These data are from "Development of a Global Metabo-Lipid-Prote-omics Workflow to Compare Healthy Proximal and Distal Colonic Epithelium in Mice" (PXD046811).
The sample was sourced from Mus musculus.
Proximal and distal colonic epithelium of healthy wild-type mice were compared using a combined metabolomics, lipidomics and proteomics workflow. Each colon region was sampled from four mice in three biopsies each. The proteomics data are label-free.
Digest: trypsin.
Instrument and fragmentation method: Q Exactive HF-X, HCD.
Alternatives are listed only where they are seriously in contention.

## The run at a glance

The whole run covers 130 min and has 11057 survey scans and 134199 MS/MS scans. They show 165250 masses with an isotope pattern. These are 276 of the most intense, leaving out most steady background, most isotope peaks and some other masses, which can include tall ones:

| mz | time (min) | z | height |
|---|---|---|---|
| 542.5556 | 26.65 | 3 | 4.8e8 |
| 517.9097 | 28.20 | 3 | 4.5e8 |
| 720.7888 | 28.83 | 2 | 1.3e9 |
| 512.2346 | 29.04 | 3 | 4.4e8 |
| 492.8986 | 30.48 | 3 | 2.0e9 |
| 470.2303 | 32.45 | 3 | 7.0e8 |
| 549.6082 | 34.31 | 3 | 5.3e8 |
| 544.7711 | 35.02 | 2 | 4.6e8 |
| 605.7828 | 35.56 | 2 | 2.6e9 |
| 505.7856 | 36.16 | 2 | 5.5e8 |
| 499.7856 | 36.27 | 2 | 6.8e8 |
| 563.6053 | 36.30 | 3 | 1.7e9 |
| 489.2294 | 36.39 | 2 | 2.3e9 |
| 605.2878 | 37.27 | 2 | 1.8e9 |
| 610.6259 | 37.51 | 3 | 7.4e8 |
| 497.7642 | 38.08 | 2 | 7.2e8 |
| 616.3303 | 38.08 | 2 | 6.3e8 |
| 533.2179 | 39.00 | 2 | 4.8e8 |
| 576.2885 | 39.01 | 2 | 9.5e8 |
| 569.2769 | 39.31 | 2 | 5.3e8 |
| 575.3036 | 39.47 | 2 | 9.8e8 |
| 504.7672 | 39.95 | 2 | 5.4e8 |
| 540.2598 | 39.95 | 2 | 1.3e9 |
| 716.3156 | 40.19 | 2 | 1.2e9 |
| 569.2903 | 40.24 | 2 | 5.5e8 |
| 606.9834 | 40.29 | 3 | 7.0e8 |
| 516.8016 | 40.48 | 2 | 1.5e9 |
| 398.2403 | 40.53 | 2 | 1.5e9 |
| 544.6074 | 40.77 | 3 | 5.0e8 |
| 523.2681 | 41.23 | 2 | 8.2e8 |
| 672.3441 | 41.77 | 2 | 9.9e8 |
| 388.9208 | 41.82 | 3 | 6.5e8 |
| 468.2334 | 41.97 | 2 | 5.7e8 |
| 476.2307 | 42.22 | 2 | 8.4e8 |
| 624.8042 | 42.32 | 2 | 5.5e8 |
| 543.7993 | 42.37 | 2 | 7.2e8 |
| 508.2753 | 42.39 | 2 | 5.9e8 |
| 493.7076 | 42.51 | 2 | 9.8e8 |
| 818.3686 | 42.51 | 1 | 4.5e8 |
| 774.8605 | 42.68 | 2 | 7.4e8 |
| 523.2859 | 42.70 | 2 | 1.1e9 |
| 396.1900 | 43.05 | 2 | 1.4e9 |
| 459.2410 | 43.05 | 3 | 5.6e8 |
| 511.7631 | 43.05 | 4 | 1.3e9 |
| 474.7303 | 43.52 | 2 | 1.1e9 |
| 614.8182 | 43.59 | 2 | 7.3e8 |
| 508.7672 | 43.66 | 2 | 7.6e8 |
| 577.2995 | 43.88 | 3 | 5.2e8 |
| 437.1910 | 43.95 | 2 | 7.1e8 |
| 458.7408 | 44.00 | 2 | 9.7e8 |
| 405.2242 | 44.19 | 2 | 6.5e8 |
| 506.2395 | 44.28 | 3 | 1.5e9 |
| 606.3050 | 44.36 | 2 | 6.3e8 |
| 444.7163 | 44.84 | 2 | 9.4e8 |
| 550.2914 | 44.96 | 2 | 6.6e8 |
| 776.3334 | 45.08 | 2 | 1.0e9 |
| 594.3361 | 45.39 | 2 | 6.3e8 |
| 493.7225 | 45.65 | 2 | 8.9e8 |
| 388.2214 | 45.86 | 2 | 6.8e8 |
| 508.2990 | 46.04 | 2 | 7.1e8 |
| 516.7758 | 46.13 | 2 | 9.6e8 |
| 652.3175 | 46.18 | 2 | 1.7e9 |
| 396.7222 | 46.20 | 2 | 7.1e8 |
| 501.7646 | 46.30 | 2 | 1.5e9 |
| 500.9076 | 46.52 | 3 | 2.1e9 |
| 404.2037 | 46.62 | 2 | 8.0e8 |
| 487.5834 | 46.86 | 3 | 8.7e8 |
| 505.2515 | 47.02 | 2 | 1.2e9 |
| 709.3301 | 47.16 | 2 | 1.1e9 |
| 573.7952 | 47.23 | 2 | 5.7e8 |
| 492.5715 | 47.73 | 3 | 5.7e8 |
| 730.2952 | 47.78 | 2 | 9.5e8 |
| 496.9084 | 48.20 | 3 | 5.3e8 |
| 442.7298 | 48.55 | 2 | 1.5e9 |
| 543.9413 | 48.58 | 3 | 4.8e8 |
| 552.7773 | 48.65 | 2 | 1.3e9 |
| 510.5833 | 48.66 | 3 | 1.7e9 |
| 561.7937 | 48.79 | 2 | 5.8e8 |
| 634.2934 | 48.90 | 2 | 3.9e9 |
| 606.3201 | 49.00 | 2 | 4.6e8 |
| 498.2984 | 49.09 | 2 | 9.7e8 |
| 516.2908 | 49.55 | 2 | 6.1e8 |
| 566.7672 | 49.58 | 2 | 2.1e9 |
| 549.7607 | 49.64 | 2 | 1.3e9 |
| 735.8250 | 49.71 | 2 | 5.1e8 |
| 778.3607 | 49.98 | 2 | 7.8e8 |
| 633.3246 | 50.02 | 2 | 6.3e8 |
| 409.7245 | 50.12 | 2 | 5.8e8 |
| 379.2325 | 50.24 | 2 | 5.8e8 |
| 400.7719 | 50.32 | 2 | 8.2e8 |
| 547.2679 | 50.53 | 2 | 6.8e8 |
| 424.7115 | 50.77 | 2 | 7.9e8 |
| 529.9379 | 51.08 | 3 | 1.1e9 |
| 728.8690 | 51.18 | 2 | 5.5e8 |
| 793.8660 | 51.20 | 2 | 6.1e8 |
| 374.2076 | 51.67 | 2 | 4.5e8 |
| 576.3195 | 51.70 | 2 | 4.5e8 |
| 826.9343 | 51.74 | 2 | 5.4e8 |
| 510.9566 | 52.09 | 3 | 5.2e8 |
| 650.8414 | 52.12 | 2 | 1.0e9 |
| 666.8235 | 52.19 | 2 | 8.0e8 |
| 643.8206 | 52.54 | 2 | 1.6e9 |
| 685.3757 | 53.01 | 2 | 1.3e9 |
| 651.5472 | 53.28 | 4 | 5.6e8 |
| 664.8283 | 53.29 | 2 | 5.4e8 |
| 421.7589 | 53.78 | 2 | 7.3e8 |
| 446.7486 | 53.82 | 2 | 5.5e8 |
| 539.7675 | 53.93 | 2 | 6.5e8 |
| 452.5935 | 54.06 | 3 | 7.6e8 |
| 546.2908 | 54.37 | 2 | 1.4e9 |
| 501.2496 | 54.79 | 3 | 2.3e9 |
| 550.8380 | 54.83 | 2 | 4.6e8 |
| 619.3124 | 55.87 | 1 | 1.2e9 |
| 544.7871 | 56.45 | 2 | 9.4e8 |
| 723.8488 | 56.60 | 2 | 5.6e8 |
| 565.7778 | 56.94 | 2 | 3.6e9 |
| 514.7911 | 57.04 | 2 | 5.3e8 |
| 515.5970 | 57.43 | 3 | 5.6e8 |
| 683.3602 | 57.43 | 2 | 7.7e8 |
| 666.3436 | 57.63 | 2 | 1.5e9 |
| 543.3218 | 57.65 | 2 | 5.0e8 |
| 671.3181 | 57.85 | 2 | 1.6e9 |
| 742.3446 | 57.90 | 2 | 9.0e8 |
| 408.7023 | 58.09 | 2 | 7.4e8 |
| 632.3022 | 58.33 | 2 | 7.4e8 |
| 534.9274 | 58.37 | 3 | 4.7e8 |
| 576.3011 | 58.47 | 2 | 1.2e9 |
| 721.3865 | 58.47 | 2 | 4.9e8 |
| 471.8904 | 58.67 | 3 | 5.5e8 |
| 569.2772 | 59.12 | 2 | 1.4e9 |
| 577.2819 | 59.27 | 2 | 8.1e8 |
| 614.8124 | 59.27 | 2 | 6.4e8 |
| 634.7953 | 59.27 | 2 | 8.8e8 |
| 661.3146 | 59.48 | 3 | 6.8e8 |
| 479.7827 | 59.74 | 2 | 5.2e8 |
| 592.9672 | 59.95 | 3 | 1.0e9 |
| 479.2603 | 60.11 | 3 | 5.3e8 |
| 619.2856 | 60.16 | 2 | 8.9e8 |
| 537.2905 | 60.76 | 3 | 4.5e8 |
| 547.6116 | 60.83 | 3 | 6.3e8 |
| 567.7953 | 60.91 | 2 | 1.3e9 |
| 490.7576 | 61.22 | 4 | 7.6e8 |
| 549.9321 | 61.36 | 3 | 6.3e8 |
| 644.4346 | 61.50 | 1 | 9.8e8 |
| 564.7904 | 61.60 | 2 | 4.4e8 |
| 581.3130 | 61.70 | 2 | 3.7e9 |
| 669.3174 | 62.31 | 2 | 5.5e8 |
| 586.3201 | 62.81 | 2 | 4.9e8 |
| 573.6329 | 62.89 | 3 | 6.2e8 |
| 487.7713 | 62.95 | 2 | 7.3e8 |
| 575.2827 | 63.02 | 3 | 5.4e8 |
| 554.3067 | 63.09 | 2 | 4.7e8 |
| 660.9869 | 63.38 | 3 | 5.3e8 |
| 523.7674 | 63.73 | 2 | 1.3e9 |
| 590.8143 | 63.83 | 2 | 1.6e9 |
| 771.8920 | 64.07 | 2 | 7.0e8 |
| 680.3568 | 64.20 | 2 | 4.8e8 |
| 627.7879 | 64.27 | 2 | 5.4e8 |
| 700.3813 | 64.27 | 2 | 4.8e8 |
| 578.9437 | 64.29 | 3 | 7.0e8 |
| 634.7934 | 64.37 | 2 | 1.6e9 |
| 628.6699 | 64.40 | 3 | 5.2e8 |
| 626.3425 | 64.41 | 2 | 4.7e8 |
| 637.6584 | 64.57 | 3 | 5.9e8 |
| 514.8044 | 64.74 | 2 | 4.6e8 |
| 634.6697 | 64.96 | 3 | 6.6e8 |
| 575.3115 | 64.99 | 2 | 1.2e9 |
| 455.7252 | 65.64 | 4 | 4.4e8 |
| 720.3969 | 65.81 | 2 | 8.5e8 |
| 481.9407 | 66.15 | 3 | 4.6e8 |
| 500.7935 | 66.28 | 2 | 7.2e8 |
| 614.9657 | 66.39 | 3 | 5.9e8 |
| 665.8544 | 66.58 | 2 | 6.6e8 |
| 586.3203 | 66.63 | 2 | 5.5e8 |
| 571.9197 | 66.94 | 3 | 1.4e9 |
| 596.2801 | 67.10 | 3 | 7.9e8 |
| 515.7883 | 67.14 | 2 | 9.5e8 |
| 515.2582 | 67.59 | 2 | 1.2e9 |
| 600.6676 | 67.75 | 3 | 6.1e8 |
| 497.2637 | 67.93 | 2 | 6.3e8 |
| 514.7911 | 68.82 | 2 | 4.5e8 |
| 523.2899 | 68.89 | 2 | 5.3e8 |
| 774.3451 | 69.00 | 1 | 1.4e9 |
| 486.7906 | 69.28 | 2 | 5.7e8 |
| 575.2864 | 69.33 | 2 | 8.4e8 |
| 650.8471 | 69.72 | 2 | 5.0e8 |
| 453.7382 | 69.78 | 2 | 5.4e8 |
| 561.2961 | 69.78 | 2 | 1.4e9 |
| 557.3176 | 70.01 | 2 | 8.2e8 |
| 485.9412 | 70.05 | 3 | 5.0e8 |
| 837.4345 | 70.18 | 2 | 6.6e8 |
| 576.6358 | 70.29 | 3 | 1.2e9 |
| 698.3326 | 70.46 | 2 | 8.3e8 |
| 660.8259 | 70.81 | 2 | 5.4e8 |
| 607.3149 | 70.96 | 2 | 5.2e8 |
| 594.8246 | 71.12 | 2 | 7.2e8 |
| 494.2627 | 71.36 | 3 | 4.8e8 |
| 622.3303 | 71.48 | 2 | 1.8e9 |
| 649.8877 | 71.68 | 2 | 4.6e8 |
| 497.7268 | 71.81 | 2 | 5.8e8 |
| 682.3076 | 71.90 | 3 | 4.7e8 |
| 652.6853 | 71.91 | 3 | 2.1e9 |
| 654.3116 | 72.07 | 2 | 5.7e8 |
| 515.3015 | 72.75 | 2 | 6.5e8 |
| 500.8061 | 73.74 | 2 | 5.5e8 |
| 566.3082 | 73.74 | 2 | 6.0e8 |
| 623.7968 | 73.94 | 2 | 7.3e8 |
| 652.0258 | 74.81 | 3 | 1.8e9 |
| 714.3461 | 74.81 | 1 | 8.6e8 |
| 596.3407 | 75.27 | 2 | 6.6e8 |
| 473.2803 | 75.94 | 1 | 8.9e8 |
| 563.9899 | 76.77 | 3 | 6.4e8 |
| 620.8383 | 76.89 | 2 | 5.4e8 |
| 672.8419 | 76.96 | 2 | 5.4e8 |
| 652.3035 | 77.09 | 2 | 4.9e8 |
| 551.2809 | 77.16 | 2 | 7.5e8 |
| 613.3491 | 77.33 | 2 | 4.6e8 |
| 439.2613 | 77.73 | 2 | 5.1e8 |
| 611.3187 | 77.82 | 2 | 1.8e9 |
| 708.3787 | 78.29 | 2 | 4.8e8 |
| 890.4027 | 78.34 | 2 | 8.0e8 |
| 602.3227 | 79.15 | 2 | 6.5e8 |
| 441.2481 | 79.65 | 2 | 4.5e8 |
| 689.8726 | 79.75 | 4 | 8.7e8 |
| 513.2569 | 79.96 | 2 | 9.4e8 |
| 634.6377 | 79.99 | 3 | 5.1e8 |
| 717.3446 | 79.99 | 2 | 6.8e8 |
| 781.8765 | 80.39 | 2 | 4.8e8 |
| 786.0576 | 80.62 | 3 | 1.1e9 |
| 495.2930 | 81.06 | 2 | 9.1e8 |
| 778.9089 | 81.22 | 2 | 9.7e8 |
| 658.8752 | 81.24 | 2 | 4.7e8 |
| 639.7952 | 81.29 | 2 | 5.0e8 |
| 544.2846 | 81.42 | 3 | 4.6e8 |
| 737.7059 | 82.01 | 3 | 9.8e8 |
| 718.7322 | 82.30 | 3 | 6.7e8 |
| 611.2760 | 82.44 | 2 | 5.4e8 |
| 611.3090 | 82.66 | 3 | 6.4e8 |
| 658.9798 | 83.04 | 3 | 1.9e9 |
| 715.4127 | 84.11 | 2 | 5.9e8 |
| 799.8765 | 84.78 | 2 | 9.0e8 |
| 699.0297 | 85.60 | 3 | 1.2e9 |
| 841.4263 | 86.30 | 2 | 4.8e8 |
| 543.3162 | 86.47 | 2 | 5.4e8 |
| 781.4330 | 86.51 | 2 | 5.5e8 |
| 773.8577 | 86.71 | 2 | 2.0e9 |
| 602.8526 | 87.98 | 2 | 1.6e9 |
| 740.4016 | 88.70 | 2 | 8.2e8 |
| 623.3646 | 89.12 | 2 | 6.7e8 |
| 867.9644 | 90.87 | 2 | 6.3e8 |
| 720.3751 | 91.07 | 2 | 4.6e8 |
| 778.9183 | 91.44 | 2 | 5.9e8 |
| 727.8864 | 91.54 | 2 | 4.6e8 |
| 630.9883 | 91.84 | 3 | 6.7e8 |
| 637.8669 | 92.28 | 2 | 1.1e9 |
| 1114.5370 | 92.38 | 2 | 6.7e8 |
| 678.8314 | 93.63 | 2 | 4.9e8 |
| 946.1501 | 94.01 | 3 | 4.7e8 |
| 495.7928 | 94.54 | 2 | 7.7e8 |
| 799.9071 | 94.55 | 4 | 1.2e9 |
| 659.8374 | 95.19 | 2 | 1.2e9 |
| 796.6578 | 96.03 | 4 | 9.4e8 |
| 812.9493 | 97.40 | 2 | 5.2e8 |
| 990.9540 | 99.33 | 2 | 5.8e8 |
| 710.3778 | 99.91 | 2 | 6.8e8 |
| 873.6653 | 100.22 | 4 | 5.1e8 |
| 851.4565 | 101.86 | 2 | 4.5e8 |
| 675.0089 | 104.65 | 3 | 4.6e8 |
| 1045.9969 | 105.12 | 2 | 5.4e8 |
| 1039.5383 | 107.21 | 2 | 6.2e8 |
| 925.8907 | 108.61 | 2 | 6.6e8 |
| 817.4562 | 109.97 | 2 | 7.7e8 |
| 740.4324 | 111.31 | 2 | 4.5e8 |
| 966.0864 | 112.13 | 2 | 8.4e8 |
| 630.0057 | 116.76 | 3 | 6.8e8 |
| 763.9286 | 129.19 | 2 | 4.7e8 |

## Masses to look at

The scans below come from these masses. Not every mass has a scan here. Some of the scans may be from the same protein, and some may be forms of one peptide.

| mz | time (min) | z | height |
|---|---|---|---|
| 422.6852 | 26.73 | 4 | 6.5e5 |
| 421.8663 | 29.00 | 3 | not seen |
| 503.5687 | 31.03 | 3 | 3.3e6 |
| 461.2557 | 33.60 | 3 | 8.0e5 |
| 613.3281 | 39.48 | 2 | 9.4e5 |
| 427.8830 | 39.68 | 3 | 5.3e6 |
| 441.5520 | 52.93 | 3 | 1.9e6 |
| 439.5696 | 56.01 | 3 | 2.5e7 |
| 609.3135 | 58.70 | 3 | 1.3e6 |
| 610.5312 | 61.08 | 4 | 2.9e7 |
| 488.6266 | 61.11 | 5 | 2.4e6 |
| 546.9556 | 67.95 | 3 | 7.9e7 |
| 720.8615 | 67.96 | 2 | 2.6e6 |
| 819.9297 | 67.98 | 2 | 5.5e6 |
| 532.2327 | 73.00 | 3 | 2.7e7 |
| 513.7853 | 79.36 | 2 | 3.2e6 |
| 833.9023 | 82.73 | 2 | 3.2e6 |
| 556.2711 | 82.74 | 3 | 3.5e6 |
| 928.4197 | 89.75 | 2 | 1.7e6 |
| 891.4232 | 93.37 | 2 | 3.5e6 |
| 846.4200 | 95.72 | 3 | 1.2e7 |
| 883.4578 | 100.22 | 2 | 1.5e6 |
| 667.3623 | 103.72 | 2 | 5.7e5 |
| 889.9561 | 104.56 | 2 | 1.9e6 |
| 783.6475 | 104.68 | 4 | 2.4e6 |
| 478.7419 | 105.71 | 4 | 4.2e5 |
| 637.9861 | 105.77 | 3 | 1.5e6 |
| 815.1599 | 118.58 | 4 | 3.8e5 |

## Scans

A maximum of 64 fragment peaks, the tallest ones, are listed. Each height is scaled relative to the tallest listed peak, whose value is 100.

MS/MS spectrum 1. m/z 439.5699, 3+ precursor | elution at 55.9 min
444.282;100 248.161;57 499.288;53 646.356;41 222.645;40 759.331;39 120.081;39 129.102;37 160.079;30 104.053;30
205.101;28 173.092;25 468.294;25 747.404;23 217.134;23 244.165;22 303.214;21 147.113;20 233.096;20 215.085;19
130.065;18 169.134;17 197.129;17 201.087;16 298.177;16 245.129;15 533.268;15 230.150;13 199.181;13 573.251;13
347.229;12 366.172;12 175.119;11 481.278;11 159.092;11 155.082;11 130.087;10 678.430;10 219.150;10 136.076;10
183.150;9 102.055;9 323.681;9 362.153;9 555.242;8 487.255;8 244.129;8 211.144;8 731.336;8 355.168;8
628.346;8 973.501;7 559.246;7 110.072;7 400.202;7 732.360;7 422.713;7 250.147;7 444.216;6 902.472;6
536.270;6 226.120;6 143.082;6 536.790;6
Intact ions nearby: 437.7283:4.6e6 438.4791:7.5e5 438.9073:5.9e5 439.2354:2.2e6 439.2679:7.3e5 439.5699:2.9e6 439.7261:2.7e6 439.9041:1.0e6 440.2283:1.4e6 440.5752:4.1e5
Peptide candidates:
- PFVAAANIDDKR	good, 90%
From: PDZ and LIM domain protein 3 (Pdlim3, O70209)
Explained peaks: {"y5": 646.356, "imm. F": 120.081, "a2": 217.134, "y2": 303.214, "b2": 245.129, "y4": 533.268, "y1": 175.119, "y5++": 323.681, "y9++": 487.255, "y5-H2O": 628.346, "y9": 973.501, "y8": 902.472, "y10++": 536.790}
Probably co-isolated: AEDKEWIPVTK/3 at m/z 439.23, with y1 147.113, b2 201.087, y2 248.161, y3 347.229, y4 444.282, b5 573.251, b6 759.331

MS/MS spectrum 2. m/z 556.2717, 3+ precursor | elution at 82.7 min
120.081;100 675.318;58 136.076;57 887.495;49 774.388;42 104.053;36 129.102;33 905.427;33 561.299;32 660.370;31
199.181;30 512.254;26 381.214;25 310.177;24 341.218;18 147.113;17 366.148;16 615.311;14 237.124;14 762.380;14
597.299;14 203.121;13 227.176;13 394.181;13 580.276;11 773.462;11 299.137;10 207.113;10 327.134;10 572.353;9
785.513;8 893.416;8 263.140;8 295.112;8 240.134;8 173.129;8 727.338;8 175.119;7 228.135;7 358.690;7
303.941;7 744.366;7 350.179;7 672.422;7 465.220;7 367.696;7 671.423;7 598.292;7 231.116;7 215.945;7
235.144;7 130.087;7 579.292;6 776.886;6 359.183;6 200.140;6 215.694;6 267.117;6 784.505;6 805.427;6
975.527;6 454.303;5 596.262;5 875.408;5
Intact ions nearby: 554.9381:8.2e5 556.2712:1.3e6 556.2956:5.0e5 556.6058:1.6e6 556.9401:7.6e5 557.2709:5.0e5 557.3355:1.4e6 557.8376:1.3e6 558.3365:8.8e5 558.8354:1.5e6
Peptide candidates:
- EKGVNSFMVYMAYK	firm, 99%
From: Dihydropyrimidinase-related protein 3 (Dpysl3, Q62188)
Explained peaks: {"imm. F": 120.081, "y5": 675.318, "imm. Y": 136.076, "y6": 774.388, "imm. M": 104.053, "y1-H2O": 129.102, "y7": 905.427, "y4": 512.254, "y3": 381.214, "y2": 310.177, "y1": 147.113, "int. SFM": 366.148, "b6": 615.311, "b7": 762.380, "b6-H2O": 597.299, "int. MV-CO": 203.121, "int. MVY": 394.181, "b8": 893.416, "int. VY": 263.140, "int. YM": 295.112, "b2-H2O": 240.134, "b7-H2O": 744.366, "int. SFMV": 465.220, "int. MV": 231.116, "int. VY-CO": 235.144, "y1-NH3": 130.087, "int. YM-CO": 267.117, "b8-H2O": 875.408}

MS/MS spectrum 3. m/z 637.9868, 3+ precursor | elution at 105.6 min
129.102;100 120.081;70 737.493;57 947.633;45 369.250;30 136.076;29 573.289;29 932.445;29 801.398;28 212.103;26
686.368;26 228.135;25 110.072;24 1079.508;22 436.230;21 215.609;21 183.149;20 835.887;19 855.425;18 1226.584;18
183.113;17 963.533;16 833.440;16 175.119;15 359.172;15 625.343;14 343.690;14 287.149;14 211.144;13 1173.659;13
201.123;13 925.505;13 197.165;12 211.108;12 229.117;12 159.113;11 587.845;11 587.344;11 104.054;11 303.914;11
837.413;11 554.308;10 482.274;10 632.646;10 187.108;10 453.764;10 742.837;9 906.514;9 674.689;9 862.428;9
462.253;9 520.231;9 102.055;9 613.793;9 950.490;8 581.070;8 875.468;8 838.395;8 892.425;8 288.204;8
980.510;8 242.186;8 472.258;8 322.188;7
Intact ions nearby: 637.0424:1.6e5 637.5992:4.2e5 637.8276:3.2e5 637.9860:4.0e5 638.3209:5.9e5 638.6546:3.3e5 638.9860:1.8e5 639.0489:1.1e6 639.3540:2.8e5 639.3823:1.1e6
Peptide candidates:
- KLSVEEFFMDLHNFR	firm, 99%
From: Protein diaphanous homolog 1 (Diaph1, O08808)
Explained peaks: {"imm. F": 120.081, "y4": 573.289, "y7": 932.445, "y6": 801.398, "b6": 686.368, "imm. H": 110.072, "y8": 1079.508, "y3": 436.230, "y13++": 835.887, "b10": 1226.584, "b7": 833.440, "y1": 175.119, "b6++": 343.690, "y4++": 287.149, "imm. M": 104.054, "y11++": 742.837, "imm. E": 102.055, "b10++": 613.793, "y14++": 892.425, "b8": 980.510, "b2": 242.186, "y2": 322.188}
Probably co-isolated: LNPNFLVDFGKEPLGPALAHELR/4 at m/z 637.60, with b2 228.135, y2 288.204, y4 554.308, y5 625.343, y8 906.514, y9 963.533

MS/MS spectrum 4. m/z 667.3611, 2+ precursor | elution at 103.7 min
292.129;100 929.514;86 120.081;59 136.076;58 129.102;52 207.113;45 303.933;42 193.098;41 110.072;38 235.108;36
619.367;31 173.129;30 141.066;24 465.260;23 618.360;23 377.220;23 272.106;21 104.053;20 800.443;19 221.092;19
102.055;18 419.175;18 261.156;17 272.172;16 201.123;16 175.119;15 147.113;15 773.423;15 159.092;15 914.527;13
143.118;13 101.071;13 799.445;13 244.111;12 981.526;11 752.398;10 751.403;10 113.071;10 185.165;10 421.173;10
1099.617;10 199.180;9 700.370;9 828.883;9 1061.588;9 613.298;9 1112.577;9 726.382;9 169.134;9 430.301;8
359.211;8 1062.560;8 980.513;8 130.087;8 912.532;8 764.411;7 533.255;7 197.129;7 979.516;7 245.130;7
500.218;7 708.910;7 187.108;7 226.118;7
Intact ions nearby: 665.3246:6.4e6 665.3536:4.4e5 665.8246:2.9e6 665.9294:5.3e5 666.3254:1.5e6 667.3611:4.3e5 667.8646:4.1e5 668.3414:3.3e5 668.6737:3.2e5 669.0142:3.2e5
Peptide candidates:
- SFGLPGDMVLLGK	good, 90%
From: Laminin subunit alpha-3 (Lama3, Q61789)
Explained peaks: {"b3": 292.129, "y9": 929.514, "imm. F": 120.081, "y1-H2O": 129.102, "a2": 207.113, "b2": 235.108, "y9++": 465.260, "imm. M": 104.053, "y1": 147.113, "y11": 1099.617, "int. PGDMVL": 613.298, "b11-H2O": 1112.577, "y4": 430.301, "y1-NH3": 130.087, "int. PGDMV": 500.218, "y2-NH3": 187.108}

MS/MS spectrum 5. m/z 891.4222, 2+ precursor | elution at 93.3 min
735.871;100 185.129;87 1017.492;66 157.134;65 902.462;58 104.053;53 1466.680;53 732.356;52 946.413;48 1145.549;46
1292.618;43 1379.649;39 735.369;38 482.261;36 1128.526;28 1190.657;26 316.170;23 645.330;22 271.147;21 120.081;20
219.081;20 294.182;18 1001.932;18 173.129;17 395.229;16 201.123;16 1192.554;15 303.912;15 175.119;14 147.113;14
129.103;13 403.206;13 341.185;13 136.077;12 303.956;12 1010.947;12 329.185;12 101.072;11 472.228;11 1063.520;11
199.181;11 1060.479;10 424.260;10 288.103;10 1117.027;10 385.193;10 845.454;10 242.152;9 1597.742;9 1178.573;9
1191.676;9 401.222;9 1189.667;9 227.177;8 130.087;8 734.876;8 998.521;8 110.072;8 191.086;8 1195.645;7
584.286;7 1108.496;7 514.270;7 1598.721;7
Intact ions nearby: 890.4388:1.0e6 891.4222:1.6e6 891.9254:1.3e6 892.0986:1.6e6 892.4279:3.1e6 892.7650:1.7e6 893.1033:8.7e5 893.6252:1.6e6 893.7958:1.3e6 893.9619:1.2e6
Peptide candidates:
- ALMSSFQDGLSYSTFK	firm, 99%
From: Apoptosis facilitator Bcl-2-like protein 14 (Bcl2l14, Q9CPT0)
Explained peaks: {"b2": 185.129, "y9": 1017.492, "a2": 157.134, "y8": 902.462, "imm. M": 104.053, "y13": 1466.680, "y6": 732.356, "y10": 1145.549, "y11": 1292.618, "y12": 1379.649, "y4": 482.261, "y10-NH3": 1128.526, "b3": 316.170, "y5": 645.330, "imm. F": 120.081, "int. MS": 219.081, "y2": 294.182, "int. LS-CO": 173.129, "y3": 395.229, "int. LS": 201.123, "y1": 147.113, "y1-H2O": 129.103, "b4": 403.206, "imm. Y": 136.077, "imm. Q": 101.072, "b5-H2O": 472.228, "b4-H2O": 385.193, "y1-NH3": 130.087, "int. MS-CO": 191.086}

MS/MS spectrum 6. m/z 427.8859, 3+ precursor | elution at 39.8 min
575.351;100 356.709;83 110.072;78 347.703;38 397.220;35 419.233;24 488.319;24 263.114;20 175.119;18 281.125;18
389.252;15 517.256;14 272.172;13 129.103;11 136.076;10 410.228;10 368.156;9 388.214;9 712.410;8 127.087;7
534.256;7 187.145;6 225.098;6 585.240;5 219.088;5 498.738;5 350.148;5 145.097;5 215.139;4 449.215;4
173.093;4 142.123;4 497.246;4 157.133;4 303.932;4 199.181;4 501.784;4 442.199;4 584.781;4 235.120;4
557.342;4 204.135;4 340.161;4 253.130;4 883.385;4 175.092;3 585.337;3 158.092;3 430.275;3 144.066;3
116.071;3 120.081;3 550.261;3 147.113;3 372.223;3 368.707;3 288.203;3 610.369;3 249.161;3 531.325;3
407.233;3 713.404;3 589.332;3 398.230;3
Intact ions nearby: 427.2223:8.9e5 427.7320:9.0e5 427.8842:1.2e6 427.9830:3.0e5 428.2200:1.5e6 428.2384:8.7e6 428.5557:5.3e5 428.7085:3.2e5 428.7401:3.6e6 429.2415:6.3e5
Peptide candidates:
- LTAIDNHPMNR	firm, 99%
From: Apoptosis facilitator Bcl-2-like protein 14 (Bcl2l14, Q9CPT0)
Explained peaks: {"imm. H": 110.072, "y1": 175.119, "y4": 517.256, "y9++": 534.256, "a2": 187.145, "y8++": 498.738, "b2": 215.139, "b9++": 497.246, "y7++": 442.199, "y10++": 584.781, "y7": 883.385, "y1-NH3": 158.092}

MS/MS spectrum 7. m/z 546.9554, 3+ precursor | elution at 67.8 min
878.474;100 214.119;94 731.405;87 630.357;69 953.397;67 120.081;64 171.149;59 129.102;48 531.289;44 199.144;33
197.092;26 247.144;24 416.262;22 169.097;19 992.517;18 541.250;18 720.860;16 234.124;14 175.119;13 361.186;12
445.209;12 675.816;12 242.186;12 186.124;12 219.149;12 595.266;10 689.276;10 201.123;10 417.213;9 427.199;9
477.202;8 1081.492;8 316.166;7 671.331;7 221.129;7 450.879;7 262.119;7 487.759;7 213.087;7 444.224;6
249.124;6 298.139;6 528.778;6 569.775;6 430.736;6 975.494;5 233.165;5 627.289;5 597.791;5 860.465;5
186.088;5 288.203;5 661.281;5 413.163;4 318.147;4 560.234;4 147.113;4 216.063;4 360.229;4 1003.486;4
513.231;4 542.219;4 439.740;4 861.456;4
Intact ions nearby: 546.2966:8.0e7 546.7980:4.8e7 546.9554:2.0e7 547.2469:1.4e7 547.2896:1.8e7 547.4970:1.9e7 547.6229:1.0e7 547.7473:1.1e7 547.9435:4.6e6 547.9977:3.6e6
Peptide candidates:
- VVVFIKPTC(cam)PYC(cam)R	firm, 99%
From: Glutaredoxin-1 (Glrx, Q9QUH0)
Explained peaks: {"y7": 953.397, "imm. F": 120.081, "a2": 171.149, "b2": 199.144, "y8++": 541.250, "y11++": 720.860, "y1": 175.119, "y4": 595.266, "y7++": 477.202, "y8": 1081.492, "y10++": 671.331, "y4++": 298.139, "y9++": 597.791, "int. VFI": 360.229}
Probably co-isolated: VNFTVDQIR/2 at m/z 546.30, with b2 214.119, y2 288.203, b3 361.186, y3 416.262, y4 531.289, y5 630.357, y6 731.405, y7 878.474, y8 992.517

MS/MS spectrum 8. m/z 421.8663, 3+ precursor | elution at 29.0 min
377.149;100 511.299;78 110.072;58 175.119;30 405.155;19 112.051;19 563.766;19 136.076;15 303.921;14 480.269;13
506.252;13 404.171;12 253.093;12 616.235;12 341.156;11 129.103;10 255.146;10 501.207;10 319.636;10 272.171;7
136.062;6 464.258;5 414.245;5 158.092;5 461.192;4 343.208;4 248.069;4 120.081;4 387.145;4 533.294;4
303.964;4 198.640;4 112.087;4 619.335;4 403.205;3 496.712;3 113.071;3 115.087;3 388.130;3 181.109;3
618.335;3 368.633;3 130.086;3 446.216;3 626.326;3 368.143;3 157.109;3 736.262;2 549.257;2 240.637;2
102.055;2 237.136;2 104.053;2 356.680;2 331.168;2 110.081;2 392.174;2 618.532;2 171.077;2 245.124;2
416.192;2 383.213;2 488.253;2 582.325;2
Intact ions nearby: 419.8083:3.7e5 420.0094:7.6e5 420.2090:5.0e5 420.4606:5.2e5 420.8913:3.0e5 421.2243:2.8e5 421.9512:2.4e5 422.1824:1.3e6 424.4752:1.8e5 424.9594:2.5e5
Peptide candidates:
- HDNRDDPAAPR	firm, 99%
From: PDZ and LIM domain protein 3 (Pdlim3, O70209)
Explained peaks: {"b6++": 377.149, "y5": 511.299, "imm. H": 110.072, "y1": 175.119, "y10++": 563.766, "y9++": 506.252, "b2": 253.093, "y2-NH3": 255.146, "int. DNRD": 501.207, "b5++": 319.636, "y2": 272.171, "y4": 414.245, "y1-NH3": 158.092, "b8++": 461.192, "y3": 343.208, "imm. R-NH3": 112.087, "b9++": 496.712, "b6-NH3++": 368.633, "y6": 626.326, "b6-H2O++": 368.143, "y1-H2O": 157.109, "b6-NH3": 736.262, "p-NH3+++": 416.192}

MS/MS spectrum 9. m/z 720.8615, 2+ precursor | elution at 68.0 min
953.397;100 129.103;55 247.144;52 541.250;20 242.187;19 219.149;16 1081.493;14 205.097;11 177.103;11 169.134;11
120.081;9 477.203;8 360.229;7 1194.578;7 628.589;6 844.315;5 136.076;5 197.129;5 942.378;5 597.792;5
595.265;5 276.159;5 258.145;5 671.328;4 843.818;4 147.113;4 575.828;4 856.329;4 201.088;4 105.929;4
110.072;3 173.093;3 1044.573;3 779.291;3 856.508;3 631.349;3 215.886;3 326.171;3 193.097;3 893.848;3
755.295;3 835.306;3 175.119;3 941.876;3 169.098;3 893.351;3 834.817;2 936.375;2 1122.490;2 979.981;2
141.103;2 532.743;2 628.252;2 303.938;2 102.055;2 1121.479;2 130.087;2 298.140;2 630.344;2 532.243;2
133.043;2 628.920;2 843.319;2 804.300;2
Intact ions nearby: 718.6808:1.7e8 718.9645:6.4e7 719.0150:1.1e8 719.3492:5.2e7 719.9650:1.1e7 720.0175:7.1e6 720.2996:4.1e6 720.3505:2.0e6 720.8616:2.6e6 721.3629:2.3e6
Compared with scan 7, this peptide measures about 198.14 Da lighter. The two peak together, so the shorter may have broken off the longer in the ion source. Shared peaks include scan 7's y1, y4, y7, y7++, y8, y8++, y9++ and y10++.
Peptide candidates:
- VFIKPTC(cam)PYC(cam)R	firm, 99%
From: Glutaredoxin-1 (Glrx, Q9QUH0)
Explained peaks: {"y7": 953.397, "b2": 247.144, "y8++": 541.250, "int. IK": 242.187, "a2": 219.149, "y8": 1081.493, "imm. F": 120.081, "y7++": 477.203, "b3": 360.229, "y9": 1194.578, "imm. Y": 136.076, "y9++": 597.792, "y4": 595.265, "y10++": 671.328, "int. PTC(cam)PYC(cam)": 779.291, "y5": 755.295, "y1": 175.119, "y7-NH3": 936.375, "y8-H2O++ isotope": 532.743, "y8-H2O++": 532.243, "imm. C(cam)": 133.043}

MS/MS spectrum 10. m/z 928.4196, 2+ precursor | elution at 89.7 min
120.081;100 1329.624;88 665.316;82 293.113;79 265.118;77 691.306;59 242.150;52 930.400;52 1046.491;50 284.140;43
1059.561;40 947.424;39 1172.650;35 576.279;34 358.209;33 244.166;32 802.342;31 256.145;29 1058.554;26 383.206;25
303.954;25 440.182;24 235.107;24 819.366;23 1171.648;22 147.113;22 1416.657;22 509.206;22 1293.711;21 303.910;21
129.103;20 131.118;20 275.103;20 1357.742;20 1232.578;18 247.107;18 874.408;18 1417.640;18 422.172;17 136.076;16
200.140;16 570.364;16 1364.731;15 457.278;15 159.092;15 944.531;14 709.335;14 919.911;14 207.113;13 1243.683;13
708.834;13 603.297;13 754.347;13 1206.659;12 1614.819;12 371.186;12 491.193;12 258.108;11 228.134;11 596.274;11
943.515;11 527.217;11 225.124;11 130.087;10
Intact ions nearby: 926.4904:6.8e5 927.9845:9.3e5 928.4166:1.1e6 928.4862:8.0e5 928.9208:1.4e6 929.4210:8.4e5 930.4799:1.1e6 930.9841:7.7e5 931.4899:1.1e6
Peptide candidates:
- EYFSPWVQQN(deam)GGWEK	firm, 99%
From: Apoptosis facilitator Bcl-2-like protein 14 (Bcl2l14, Q9CPT0)
Explained peaks: {"imm. F": 120.081, "y11": 1329.624, "y11++": 665.316, "b2": 293.113, "a2": 265.118, "y6": 691.306, "y8-NH3": 930.400, "y9": 1046.491, "int. PW": 284.140, "y8": 947.424, "y5": 576.279, "y7-NH3": 802.342, "int. PW-CO": 256.145, "int. PWV": 383.206, "b3": 440.182, "int. FS": 235.107, "y7": 819.366, "y1": 147.113, "y12": 1416.657, "b4-H2O": 509.206, "y1-H2O": 129.103, "b2-H2O": 275.103, "y10": 1232.578, "b3-H2O": 422.172, "imm. Y": 136.076, "int. VQ-CO": 200.140, "imm. W": 159.092, "y12++ isotope": 709.335, "p-NH3++": 919.911, "int. FS-CO": 207.113, "y12++": 708.834, "int. VQ": 228.134, "b4": 527.217, "y1-NH3": 130.087}

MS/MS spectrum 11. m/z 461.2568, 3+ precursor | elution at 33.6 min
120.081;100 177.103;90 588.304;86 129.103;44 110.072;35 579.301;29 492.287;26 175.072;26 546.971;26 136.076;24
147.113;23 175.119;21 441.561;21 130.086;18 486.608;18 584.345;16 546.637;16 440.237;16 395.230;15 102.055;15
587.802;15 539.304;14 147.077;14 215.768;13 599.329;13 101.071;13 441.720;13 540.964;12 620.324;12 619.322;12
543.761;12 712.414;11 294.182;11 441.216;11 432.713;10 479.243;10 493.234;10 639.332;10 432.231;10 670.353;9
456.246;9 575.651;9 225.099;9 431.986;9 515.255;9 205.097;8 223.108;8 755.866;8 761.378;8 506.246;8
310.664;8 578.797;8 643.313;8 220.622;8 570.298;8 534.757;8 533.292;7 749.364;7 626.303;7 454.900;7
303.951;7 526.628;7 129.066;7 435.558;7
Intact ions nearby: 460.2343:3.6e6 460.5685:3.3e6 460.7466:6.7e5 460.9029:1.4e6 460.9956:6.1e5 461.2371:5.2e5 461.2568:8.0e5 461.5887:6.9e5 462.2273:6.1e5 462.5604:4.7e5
Peptide candidates:
- RQVQSLMVHQR	good, 90%
From: SWI/SNF-related matrix-associated actin-dependent regulator of chromatin subfamily E member 1 (Smarce1, O54941)
Explained peaks: {"imm. H": 110.072, "y1": 175.119, "y3": 440.237, "y4": 539.304, "b5": 599.329, "imm. Q": 101.071, "b6": 712.414, "y5": 670.353, "y3++": 220.622}

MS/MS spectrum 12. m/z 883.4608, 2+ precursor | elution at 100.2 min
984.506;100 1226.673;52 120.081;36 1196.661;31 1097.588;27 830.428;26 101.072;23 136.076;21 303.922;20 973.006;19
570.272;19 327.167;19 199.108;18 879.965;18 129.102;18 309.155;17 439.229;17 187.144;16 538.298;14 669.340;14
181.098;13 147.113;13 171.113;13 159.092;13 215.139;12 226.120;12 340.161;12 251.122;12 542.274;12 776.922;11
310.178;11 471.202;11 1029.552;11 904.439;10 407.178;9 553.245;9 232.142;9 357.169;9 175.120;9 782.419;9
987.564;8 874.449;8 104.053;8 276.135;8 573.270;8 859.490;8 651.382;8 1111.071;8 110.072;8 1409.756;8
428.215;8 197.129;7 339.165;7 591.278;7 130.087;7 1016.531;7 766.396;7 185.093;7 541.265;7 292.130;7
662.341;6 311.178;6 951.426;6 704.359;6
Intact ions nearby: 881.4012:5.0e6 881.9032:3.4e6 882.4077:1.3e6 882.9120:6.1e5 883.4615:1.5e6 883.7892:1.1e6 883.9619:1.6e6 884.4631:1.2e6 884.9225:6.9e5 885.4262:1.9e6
Peptide candidates:
- MPQNVVLPGPAPWGFR	good, 90%
From: PDZ and LIM domain protein 3 (Pdlim3, O70209)
Explained peaks: {"y9": 984.506, "imm. F": 120.081, "y11": 1196.661, "y10": 1097.588, "y7": 830.428, "imm. Q": 101.072, "b5": 570.272, "int. PQNV": 439.229, "int. PQNVV": 538.298, "b6": 669.340, "imm. W": 159.092, "int. GPA": 226.120, "int. PQN": 340.161, "a5": 542.274, "b4": 471.202, "b5-NH3": 553.245, "y1": 175.120, "b7": 782.419, "p-H2O++": 874.449, "imm. M": 104.053, "int. PQNVVL": 651.382, "y13": 1409.756, "b10-NH3": 1016.531, "y5": 662.341}

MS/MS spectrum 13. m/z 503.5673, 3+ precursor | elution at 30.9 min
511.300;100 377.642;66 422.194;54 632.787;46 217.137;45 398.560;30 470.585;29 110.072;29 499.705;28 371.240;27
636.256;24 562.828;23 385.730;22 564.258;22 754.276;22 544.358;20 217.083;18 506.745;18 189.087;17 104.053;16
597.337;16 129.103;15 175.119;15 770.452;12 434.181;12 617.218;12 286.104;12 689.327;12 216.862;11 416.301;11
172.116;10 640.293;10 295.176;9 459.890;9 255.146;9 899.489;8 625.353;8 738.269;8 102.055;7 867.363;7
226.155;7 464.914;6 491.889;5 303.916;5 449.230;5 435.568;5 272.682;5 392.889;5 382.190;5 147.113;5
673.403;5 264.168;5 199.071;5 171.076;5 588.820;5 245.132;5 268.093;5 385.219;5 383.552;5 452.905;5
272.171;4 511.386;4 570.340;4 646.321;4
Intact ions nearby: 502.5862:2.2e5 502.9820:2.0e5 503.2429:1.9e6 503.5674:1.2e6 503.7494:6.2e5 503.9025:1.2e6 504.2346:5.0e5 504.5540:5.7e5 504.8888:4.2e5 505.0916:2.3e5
Relative to scan 8, this peptide measures about 245.10 Da heavier. Recurring here: that scan's y1, y2 and y5. Moved by the same mass, divided by the ion's charge: that scan's b6++ to 499.705 (b8++ here).
Peptide candidates:
- MLHDN(deam)RDDPAAPR	firm, 98%
From: PDZ and LIM domain protein 3 (Pdlim3, O70209)
Explained peaks: {"y5": 511.300, "y11+++": 422.194, "y11++": 632.787, "a2": 217.137, "imm. H": 110.072, "b8++": 499.705, "y10++": 564.258, "y9++": 506.745, "imm. M": 104.053, "y1": 175.119, "y12++": 689.327, "y12+++": 459.890, "y2-NH3": 255.146, "y8++": 449.230, "b3": 382.190, "b2": 245.132, "y2": 272.171}

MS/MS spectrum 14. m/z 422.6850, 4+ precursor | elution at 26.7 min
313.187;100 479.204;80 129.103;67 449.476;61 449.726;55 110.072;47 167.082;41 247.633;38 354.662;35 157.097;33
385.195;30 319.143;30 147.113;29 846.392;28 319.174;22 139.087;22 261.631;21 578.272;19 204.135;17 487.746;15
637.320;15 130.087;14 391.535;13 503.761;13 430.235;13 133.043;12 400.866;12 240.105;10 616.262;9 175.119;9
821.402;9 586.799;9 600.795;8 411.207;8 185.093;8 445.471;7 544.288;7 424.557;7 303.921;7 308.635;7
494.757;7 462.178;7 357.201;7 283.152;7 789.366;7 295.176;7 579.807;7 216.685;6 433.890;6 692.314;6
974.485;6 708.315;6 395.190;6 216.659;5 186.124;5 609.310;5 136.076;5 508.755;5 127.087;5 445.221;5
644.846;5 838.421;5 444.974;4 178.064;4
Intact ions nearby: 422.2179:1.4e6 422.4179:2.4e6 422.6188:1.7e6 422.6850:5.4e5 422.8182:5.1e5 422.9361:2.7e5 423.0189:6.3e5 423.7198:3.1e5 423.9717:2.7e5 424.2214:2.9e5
Peptide candidates:
- C(cam)QAGHYGNAIHGSC(cam)R	tentative, 60%
From: Laminin subunit alpha-3 (Lama3, Q61789), if the peptide is right
Explained peaks: {"y4": 479.204, "imm. H": 110.072, "a1": 133.043, "y4++": 240.105, "y5": 616.262, "y1": 175.119, "y5++": 308.635, "y4-NH3": 462.178, "imm. Y": 136.076}

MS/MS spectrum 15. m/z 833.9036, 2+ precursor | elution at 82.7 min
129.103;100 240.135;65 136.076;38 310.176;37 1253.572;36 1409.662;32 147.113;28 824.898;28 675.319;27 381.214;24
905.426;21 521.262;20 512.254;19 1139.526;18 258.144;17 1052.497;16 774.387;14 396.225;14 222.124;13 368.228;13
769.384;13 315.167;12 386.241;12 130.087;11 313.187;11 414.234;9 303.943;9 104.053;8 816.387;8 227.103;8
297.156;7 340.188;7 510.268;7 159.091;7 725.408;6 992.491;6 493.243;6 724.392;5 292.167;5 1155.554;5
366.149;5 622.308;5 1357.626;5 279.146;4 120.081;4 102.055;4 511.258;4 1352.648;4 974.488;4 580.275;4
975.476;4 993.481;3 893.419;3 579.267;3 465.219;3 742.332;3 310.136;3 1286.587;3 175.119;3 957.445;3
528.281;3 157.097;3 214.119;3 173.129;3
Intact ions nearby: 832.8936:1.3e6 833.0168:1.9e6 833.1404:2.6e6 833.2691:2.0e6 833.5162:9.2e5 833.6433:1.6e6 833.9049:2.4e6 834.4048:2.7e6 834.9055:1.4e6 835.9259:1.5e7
The same neutral mass as scan 2, in a different charge state and at about the same time. Recurring here: scan 2's b8, y1, y2, y3, y4, y5, y6 and y7.
Peptide candidates:
- EKGVNSFMVYMAYK	firm, 99%
From: Dihydropyrimidinase-related protein 3 (Dpysl3, Q62188)
Explained peaks: {"y1-H2O": 129.103, "b2-H2O": 240.135, "imm. Y": 136.076, "y2": 310.176, "y10": 1253.572, "y12": 1409.662, "y1": 147.113, "p-H2O++": 824.898, "y5": 675.319, "y3": 381.214, "y7": 905.426, "y4": 512.254, "y9": 1139.526, "b2": 258.144, "y8": 1052.497, "y6": 774.387, "b4-H2O": 396.225, "y13++": 769.384, "b3": 315.167, "a4": 386.241, "y1-NH3": 130.087, "b4": 414.234, "imm. M": 104.053, "b3-H2O": 297.156, "b5-H2O": 510.268, "b9": 992.491, "y2-H2O": 292.167, "b10": 1155.554, "int. SFM": 366.149, "b12": 1357.626, "imm. F": 120.081, "a1": 102.055, "b5-NH3": 511.258, "y11": 1352.648, "b9-H2O": 974.488, "b8": 893.419, "int. SFMV": 465.219, "b11": 1286.587, "b5": 528.281, "int. GV": 157.097, "int. VN": 214.119}

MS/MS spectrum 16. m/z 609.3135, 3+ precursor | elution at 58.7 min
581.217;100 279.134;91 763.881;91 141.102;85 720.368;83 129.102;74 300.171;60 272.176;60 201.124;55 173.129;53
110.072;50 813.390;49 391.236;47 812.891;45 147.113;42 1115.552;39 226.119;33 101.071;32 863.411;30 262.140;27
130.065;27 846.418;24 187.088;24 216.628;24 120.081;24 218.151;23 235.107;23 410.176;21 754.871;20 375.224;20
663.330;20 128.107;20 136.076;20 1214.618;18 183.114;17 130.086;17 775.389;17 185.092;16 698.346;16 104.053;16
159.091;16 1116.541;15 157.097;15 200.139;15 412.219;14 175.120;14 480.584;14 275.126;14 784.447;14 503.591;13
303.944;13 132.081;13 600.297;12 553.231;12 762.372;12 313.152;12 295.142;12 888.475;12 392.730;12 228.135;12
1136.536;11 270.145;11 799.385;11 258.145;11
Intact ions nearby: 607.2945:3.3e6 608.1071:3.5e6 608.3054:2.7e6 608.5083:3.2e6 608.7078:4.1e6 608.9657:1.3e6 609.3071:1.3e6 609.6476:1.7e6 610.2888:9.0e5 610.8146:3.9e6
Peptide candidates:
- LWSPQVSEDGKAHPFK	good, 90%
From: PDZ and LIM domain protein 3 (Pdlim3, O70209)
Explained peaks: {"y14++": 763.881, "y13++": 720.368, "y1-H2O": 129.102, "b2": 300.171, "a2": 272.176, "imm. H": 110.072, "y3": 391.236, "y1": 147.113, "y10": 1115.552, "imm. Q": 101.071, "imm. F": 120.081, "y12-NH3++": 663.330, "y11": 1214.618, "y1-NH3": 130.086, "imm. W": 159.091, "int. SPQV": 412.219, "y13+++": 480.584, "y7": 784.447, "int. SPQ": 313.152, "int. SPQ-H2O": 295.142, "y7++": 392.730}

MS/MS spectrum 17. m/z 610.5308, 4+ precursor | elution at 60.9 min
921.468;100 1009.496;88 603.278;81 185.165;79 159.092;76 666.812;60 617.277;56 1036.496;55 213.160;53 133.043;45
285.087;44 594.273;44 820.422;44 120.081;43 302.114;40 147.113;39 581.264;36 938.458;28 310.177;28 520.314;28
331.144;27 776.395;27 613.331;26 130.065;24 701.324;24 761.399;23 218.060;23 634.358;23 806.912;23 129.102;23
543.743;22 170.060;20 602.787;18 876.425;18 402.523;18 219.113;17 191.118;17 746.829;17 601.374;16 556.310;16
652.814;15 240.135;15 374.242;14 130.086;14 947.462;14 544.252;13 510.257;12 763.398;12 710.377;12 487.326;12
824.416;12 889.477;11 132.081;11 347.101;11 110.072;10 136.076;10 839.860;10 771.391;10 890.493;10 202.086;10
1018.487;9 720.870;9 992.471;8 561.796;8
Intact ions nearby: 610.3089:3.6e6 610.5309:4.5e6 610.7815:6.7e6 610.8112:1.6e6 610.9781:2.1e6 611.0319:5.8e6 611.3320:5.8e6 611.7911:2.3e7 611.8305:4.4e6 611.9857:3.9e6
Peptide candidates:
- DKYRHPEC(cam)FVC(cam)ADC(cam)NLNLK	firm, 99%
From: PDZ and LIM domain protein 3 (Pdlim3, O70209)
Explained peaks: {"b10++": 666.812, "b9++": 617.277, "imm. C(cam)": 133.043, "imm. F": 120.081, "y1": 147.113, "y6": 761.399, "y1-H2O": 129.102, "b8++": 543.743, "y7": 876.425, "b11++": 746.829, "y5": 601.374, "y3": 374.242, "y1-NH3": 130.086, "y8": 947.462, "y4": 487.326, "int. C(cam)AD": 347.101, "imm. H": 110.072, "imm. Y": 136.076, "b13++": 839.860}
Probably co-isolated: GC(cam)LLYGPPGTGK/2 at m/z 610.31, with b2 218.060, b3 331.144, y6 556.310, y7 613.331, y8 776.395, y9 889.477

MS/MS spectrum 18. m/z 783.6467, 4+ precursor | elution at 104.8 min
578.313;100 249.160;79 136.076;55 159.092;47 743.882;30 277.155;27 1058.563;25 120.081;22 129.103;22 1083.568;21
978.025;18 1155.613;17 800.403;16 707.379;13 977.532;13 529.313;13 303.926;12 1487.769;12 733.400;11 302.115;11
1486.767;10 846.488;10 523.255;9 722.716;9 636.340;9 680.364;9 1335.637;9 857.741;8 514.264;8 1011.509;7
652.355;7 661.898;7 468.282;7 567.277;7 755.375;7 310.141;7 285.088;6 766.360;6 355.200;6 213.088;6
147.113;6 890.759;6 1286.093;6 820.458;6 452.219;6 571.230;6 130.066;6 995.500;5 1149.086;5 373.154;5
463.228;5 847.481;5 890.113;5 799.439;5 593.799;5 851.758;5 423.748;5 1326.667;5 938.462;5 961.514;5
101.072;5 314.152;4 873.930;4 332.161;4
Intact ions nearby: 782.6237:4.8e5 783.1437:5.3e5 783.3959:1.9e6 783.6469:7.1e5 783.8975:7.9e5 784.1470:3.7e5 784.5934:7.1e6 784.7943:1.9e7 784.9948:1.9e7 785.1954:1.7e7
Peptide candidates: unassigned
Seems to contain ions of: YGVKPHDIFEANDLFENTNHTQVQSTLLALASM(ox)AK/5 at m/z 784.59, with y1 147.113, y4 452.219, y5 523.255, y6 636.340, y7 707.379, y8 820.458

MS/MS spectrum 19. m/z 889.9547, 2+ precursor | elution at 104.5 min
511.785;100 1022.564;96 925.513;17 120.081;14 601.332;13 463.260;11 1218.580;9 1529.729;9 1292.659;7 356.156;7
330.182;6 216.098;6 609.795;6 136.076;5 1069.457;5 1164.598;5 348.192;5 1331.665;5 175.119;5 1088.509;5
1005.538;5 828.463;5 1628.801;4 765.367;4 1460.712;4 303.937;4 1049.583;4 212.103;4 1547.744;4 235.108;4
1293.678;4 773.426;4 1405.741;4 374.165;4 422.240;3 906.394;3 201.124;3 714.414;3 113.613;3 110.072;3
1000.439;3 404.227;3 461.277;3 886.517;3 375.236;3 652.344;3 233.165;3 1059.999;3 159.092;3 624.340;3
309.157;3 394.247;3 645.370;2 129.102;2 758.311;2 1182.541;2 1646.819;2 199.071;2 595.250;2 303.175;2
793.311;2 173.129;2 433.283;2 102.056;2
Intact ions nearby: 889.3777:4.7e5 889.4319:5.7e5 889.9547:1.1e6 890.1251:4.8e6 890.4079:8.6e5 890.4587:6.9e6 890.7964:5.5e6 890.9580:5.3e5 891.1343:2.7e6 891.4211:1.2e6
Peptide candidates:
- NTSAIQDYLQQLTGAR	good, 90%
From: Glutaredoxin-1 (Glrx, Q9QUH0)
Explained peaks: {"y11": 1292.659, "b4-H2O": 356.156, "b2": 216.098, "imm. Y": 136.076, "y10": 1164.598, "y1": 175.119, "y9": 1049.583, "y7": 773.426, "y12": 1405.741, "b4": 374.165, "y4": 404.227, "y8": 886.517, "y6": 645.370, "b2-NH3": 199.071, "y3": 303.175}

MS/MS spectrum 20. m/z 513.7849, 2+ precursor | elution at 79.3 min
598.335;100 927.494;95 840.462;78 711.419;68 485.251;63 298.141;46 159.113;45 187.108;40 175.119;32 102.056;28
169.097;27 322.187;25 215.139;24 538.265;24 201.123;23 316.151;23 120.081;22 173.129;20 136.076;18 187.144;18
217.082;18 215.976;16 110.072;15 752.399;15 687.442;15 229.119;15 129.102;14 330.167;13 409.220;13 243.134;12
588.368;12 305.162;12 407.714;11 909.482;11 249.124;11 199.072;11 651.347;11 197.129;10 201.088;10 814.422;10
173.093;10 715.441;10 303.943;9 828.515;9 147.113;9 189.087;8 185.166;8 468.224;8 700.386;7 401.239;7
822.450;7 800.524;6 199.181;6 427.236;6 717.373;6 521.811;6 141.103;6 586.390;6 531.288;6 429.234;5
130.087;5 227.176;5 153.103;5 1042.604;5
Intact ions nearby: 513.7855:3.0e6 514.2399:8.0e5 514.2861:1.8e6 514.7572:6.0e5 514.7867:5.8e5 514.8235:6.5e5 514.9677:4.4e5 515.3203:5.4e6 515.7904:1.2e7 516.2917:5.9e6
Peptide candidates:
- VSEILYFR	firm, 99%
From: Apoptosis facilitator Bcl-2-like protein 14 (Bcl2l14, Q9CPT0)
Explained peaks: {"y4": 598.335, "y7": 927.494, "y6": 840.462, "y5": 711.419, "y3": 485.251, "b3-H2O": 298.141, "a2": 159.113, "b2": 187.108, "y1": 175.119, "imm. E": 102.056, "b2-H2O": 169.097, "y2": 322.187, "int. EI-CO": 215.139, "b3": 316.151, "imm. F": 120.081, "imm. Y": 136.076, "int. SE": 217.082, "int. SEI": 330.167, "int. EI": 243.134, "y2-NH3": 305.162, "y7-H2O": 909.482, "int. SE-H2O": 199.072, "int. SE-CO": 189.087, "y3-NH3": 468.224, "a4": 401.239, "y6-H2O": 822.450, "int. IL-CO": 199.181, "b4": 429.234, "int. IL": 227.176}
Probably co-isolated: EFTLEFSR/2 at m/z 514.76, with y3 409.220, y4 538.265, y5 651.347, y6 752.399

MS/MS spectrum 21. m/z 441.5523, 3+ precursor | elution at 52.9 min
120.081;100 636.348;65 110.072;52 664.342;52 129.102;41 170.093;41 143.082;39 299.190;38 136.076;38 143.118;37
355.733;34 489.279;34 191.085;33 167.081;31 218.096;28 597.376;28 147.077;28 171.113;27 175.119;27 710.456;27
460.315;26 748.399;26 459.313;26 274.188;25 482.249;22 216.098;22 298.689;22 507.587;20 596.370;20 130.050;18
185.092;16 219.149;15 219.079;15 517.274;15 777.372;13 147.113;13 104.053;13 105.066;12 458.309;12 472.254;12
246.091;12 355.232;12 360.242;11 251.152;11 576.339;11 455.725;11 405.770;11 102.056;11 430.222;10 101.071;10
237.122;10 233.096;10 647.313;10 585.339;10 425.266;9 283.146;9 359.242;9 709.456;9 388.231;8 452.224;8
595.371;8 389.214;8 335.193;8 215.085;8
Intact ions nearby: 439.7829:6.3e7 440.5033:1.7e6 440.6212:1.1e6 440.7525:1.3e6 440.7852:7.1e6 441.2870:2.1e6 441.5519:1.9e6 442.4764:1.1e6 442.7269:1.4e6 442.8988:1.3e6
Peptide candidates:
- EMVSQYLHTSK	firm, 99%
From: Protein diaphanous homolog 1 (Diaph1, O08808)
Explained peaks: {"imm. H": 110.072, "y1-H2O": 129.102, "imm. Y": 136.076, "y6": 748.399, "y8++": 482.249, "y1": 147.113, "imm. M": 104.053, "y4": 472.254, "a1": 102.056, "y7-NH3++": 430.222, "imm. Q": 101.071, "a2": 233.096, "y5": 585.339, "y3": 335.193}

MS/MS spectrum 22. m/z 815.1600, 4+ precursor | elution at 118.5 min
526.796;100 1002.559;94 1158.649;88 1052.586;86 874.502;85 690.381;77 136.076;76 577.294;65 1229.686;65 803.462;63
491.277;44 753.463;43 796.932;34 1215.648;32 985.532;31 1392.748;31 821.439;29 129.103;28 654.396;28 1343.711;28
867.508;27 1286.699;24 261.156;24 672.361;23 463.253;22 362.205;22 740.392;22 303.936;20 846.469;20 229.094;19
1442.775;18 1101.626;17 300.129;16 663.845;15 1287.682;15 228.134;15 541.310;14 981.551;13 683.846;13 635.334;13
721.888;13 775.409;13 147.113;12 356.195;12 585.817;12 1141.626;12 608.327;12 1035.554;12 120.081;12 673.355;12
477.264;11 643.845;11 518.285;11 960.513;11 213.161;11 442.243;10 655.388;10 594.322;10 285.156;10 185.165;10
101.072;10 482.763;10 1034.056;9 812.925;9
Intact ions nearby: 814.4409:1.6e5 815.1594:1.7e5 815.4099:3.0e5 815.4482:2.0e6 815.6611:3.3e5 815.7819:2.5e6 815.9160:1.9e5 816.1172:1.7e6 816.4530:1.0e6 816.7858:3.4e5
Peptide candidates:
- TDM(ox)ESSKEPGLFDLVIINDDLDKAYATLK	good, 90%
From: Guanylate kinase (Guk1, Q64520)
Explained peaks: {"imm. Y": 136.076, "y14++": 796.932, "y1-H2O": 129.103, "y13++": 740.392, "y15++": 846.469, "y23-NH3++": 1287.682, "y12++": 683.846, "y1": 147.113, "imm. F": 120.081, "y17++": 960.513, "y18++": 1034.056}

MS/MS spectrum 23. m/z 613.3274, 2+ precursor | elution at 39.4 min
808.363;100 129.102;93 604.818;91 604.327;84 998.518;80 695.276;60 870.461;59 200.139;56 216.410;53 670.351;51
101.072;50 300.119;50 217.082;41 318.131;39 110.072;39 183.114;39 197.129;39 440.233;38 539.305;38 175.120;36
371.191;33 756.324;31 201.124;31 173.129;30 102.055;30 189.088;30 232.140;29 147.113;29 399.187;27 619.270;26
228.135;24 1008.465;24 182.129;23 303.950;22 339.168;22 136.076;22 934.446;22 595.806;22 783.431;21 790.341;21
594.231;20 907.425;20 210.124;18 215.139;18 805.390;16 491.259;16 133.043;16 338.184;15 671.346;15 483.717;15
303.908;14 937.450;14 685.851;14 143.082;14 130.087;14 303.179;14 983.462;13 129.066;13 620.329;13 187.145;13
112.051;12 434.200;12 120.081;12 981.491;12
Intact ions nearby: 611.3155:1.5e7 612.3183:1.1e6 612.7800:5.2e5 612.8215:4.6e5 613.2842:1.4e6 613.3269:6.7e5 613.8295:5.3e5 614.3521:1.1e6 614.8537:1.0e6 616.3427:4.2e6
Compared with scan 11, this peptide measures about 156.11 Da lighter. The peaks in common include that scan's y1, y3, y4 and y5.
Peptide candidates:
- QVQSLMVHQR	firm, 99%
From: SWI/SNF-related matrix-associated actin-dependent regulator of chromatin subfamily E member 1 (Smarce1, O54941)
Explained peaks: {"p-NH3++": 604.818, "p-H2O++": 604.327, "y8": 998.518, "y7": 870.461, "a2": 200.139, "y5": 670.351, "a1": 101.072, "imm. H": 110.072, "y3": 440.233, "y4": 539.305, "y1": 175.120, "b2": 228.135, "b3-NH3": 339.168, "y6": 783.431, "b2-H2O": 210.124, "y8-NH3++": 491.259, "b3-H2O": 338.184, "y2": 303.179, "y8-NH3": 981.491}

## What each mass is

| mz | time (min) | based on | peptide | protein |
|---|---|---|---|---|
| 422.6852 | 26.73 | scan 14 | C(cam)QAGHYGNAIHGSC(cam)R (uncertain) | Lama3, if the peptide is right |
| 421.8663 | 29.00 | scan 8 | HDNRDDPAAPR | Pdlim3 |
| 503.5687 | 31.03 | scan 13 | MLHDN(deam)RDDPAAPR | Pdlim3 |
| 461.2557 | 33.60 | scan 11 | RQVQSLMVHQR | Smarce1 |
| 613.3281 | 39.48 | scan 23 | QVQSLMVHQR | Smarce1 |
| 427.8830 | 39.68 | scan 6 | LTAIDNHPMNR | Bcl2l14 |
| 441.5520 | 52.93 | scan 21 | EMVSQYLHTSK | Diaph1 |
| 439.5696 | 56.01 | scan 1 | PFVAAANIDDKR | Pdlim3 |
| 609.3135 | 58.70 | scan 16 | LWSPQVSEDGKAHPFK | Pdlim3 |
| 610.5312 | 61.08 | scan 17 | DKYRHPEC(cam)FVC(cam)ADC(cam)NLNLK | Pdlim3 |
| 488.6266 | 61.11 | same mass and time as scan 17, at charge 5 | DKYRHPEC(cam)FVC(cam)ADC(cam)NLNLK | Pdlim3 |
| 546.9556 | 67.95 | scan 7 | VVVFIKPTC(cam)PYC(cam)R | Glrx |
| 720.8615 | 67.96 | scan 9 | VFIKPTC(cam)PYC(cam)R | Glrx |
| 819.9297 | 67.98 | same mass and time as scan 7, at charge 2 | VVVFIKPTC(cam)PYC(cam)R | Glrx |
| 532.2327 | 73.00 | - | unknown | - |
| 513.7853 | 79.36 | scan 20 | VSEILYFR | Bcl2l14 |
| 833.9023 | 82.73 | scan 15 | EKGVNSFMVYMAYK | Dpysl3 |
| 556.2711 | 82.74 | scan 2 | EKGVNSFMVYMAYK | Dpysl3 |
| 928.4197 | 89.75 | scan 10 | EYFSPWVQQN(deam)GGWEK | Bcl2l14 |
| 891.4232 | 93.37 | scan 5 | ALMSSFQDGLSYSTFK | Bcl2l14 |
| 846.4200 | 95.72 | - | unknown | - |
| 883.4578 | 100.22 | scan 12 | MPQNVVLPGPAPWGFR | Pdlim3 |
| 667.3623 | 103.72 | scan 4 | SFGLPGDMVLLGK | Lama3 |
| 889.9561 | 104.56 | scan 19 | NTSAIQDYLQQLTGAR | Glrx |
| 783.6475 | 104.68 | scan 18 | unknown | - |
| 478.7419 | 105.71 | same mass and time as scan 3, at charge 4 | KLSVEEFFMDLHNFR | Diaph1 |
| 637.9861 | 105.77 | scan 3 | KLSVEEFFMDLHNFR | Diaph1 |
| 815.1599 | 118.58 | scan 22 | TDM(ox)ESSKEPGLFDLVIINDDLDKAYATLK | Guk1 |

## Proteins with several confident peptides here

- Scans 1, 8, 12, 13, 16 and 17: 6 peptides of PDZ and LIM domain protein 3 (Pdlim3, O70209). These scans cover residues 1-16, 87-102, 125-136, 188-200 and 262-280 of its 316 residues.
- Scans 3 and 21: 2 peptides of Protein diaphanous homolog 1 (Diaph1, O08808). These scans cover residues 114-124 and 1111-1125 of its 1255 residues.
- Scans 5, 6, 10 and 20: 4 peptides of Apoptosis facilitator Bcl-2-like protein 14 (Bcl2l14, Q9CPT0). These scans cover residues 186-193, 233-248, 283-293 and 304-318 of its 328 residues.
- Scans 7, 9 and 19: 3 peptides of Glutaredoxin-1 (Glrx, Q9QUH0). These scans cover residues 15-27 and 53-68 of its 107 residues.
- Scans 11 and 23: 2 peptides of SWI/SNF-related matrix-associated actin-dependent regulator of chromatin subfamily E member 1 (Smarce1, O54941). These scans cover residues 229-239 of its 411 residues.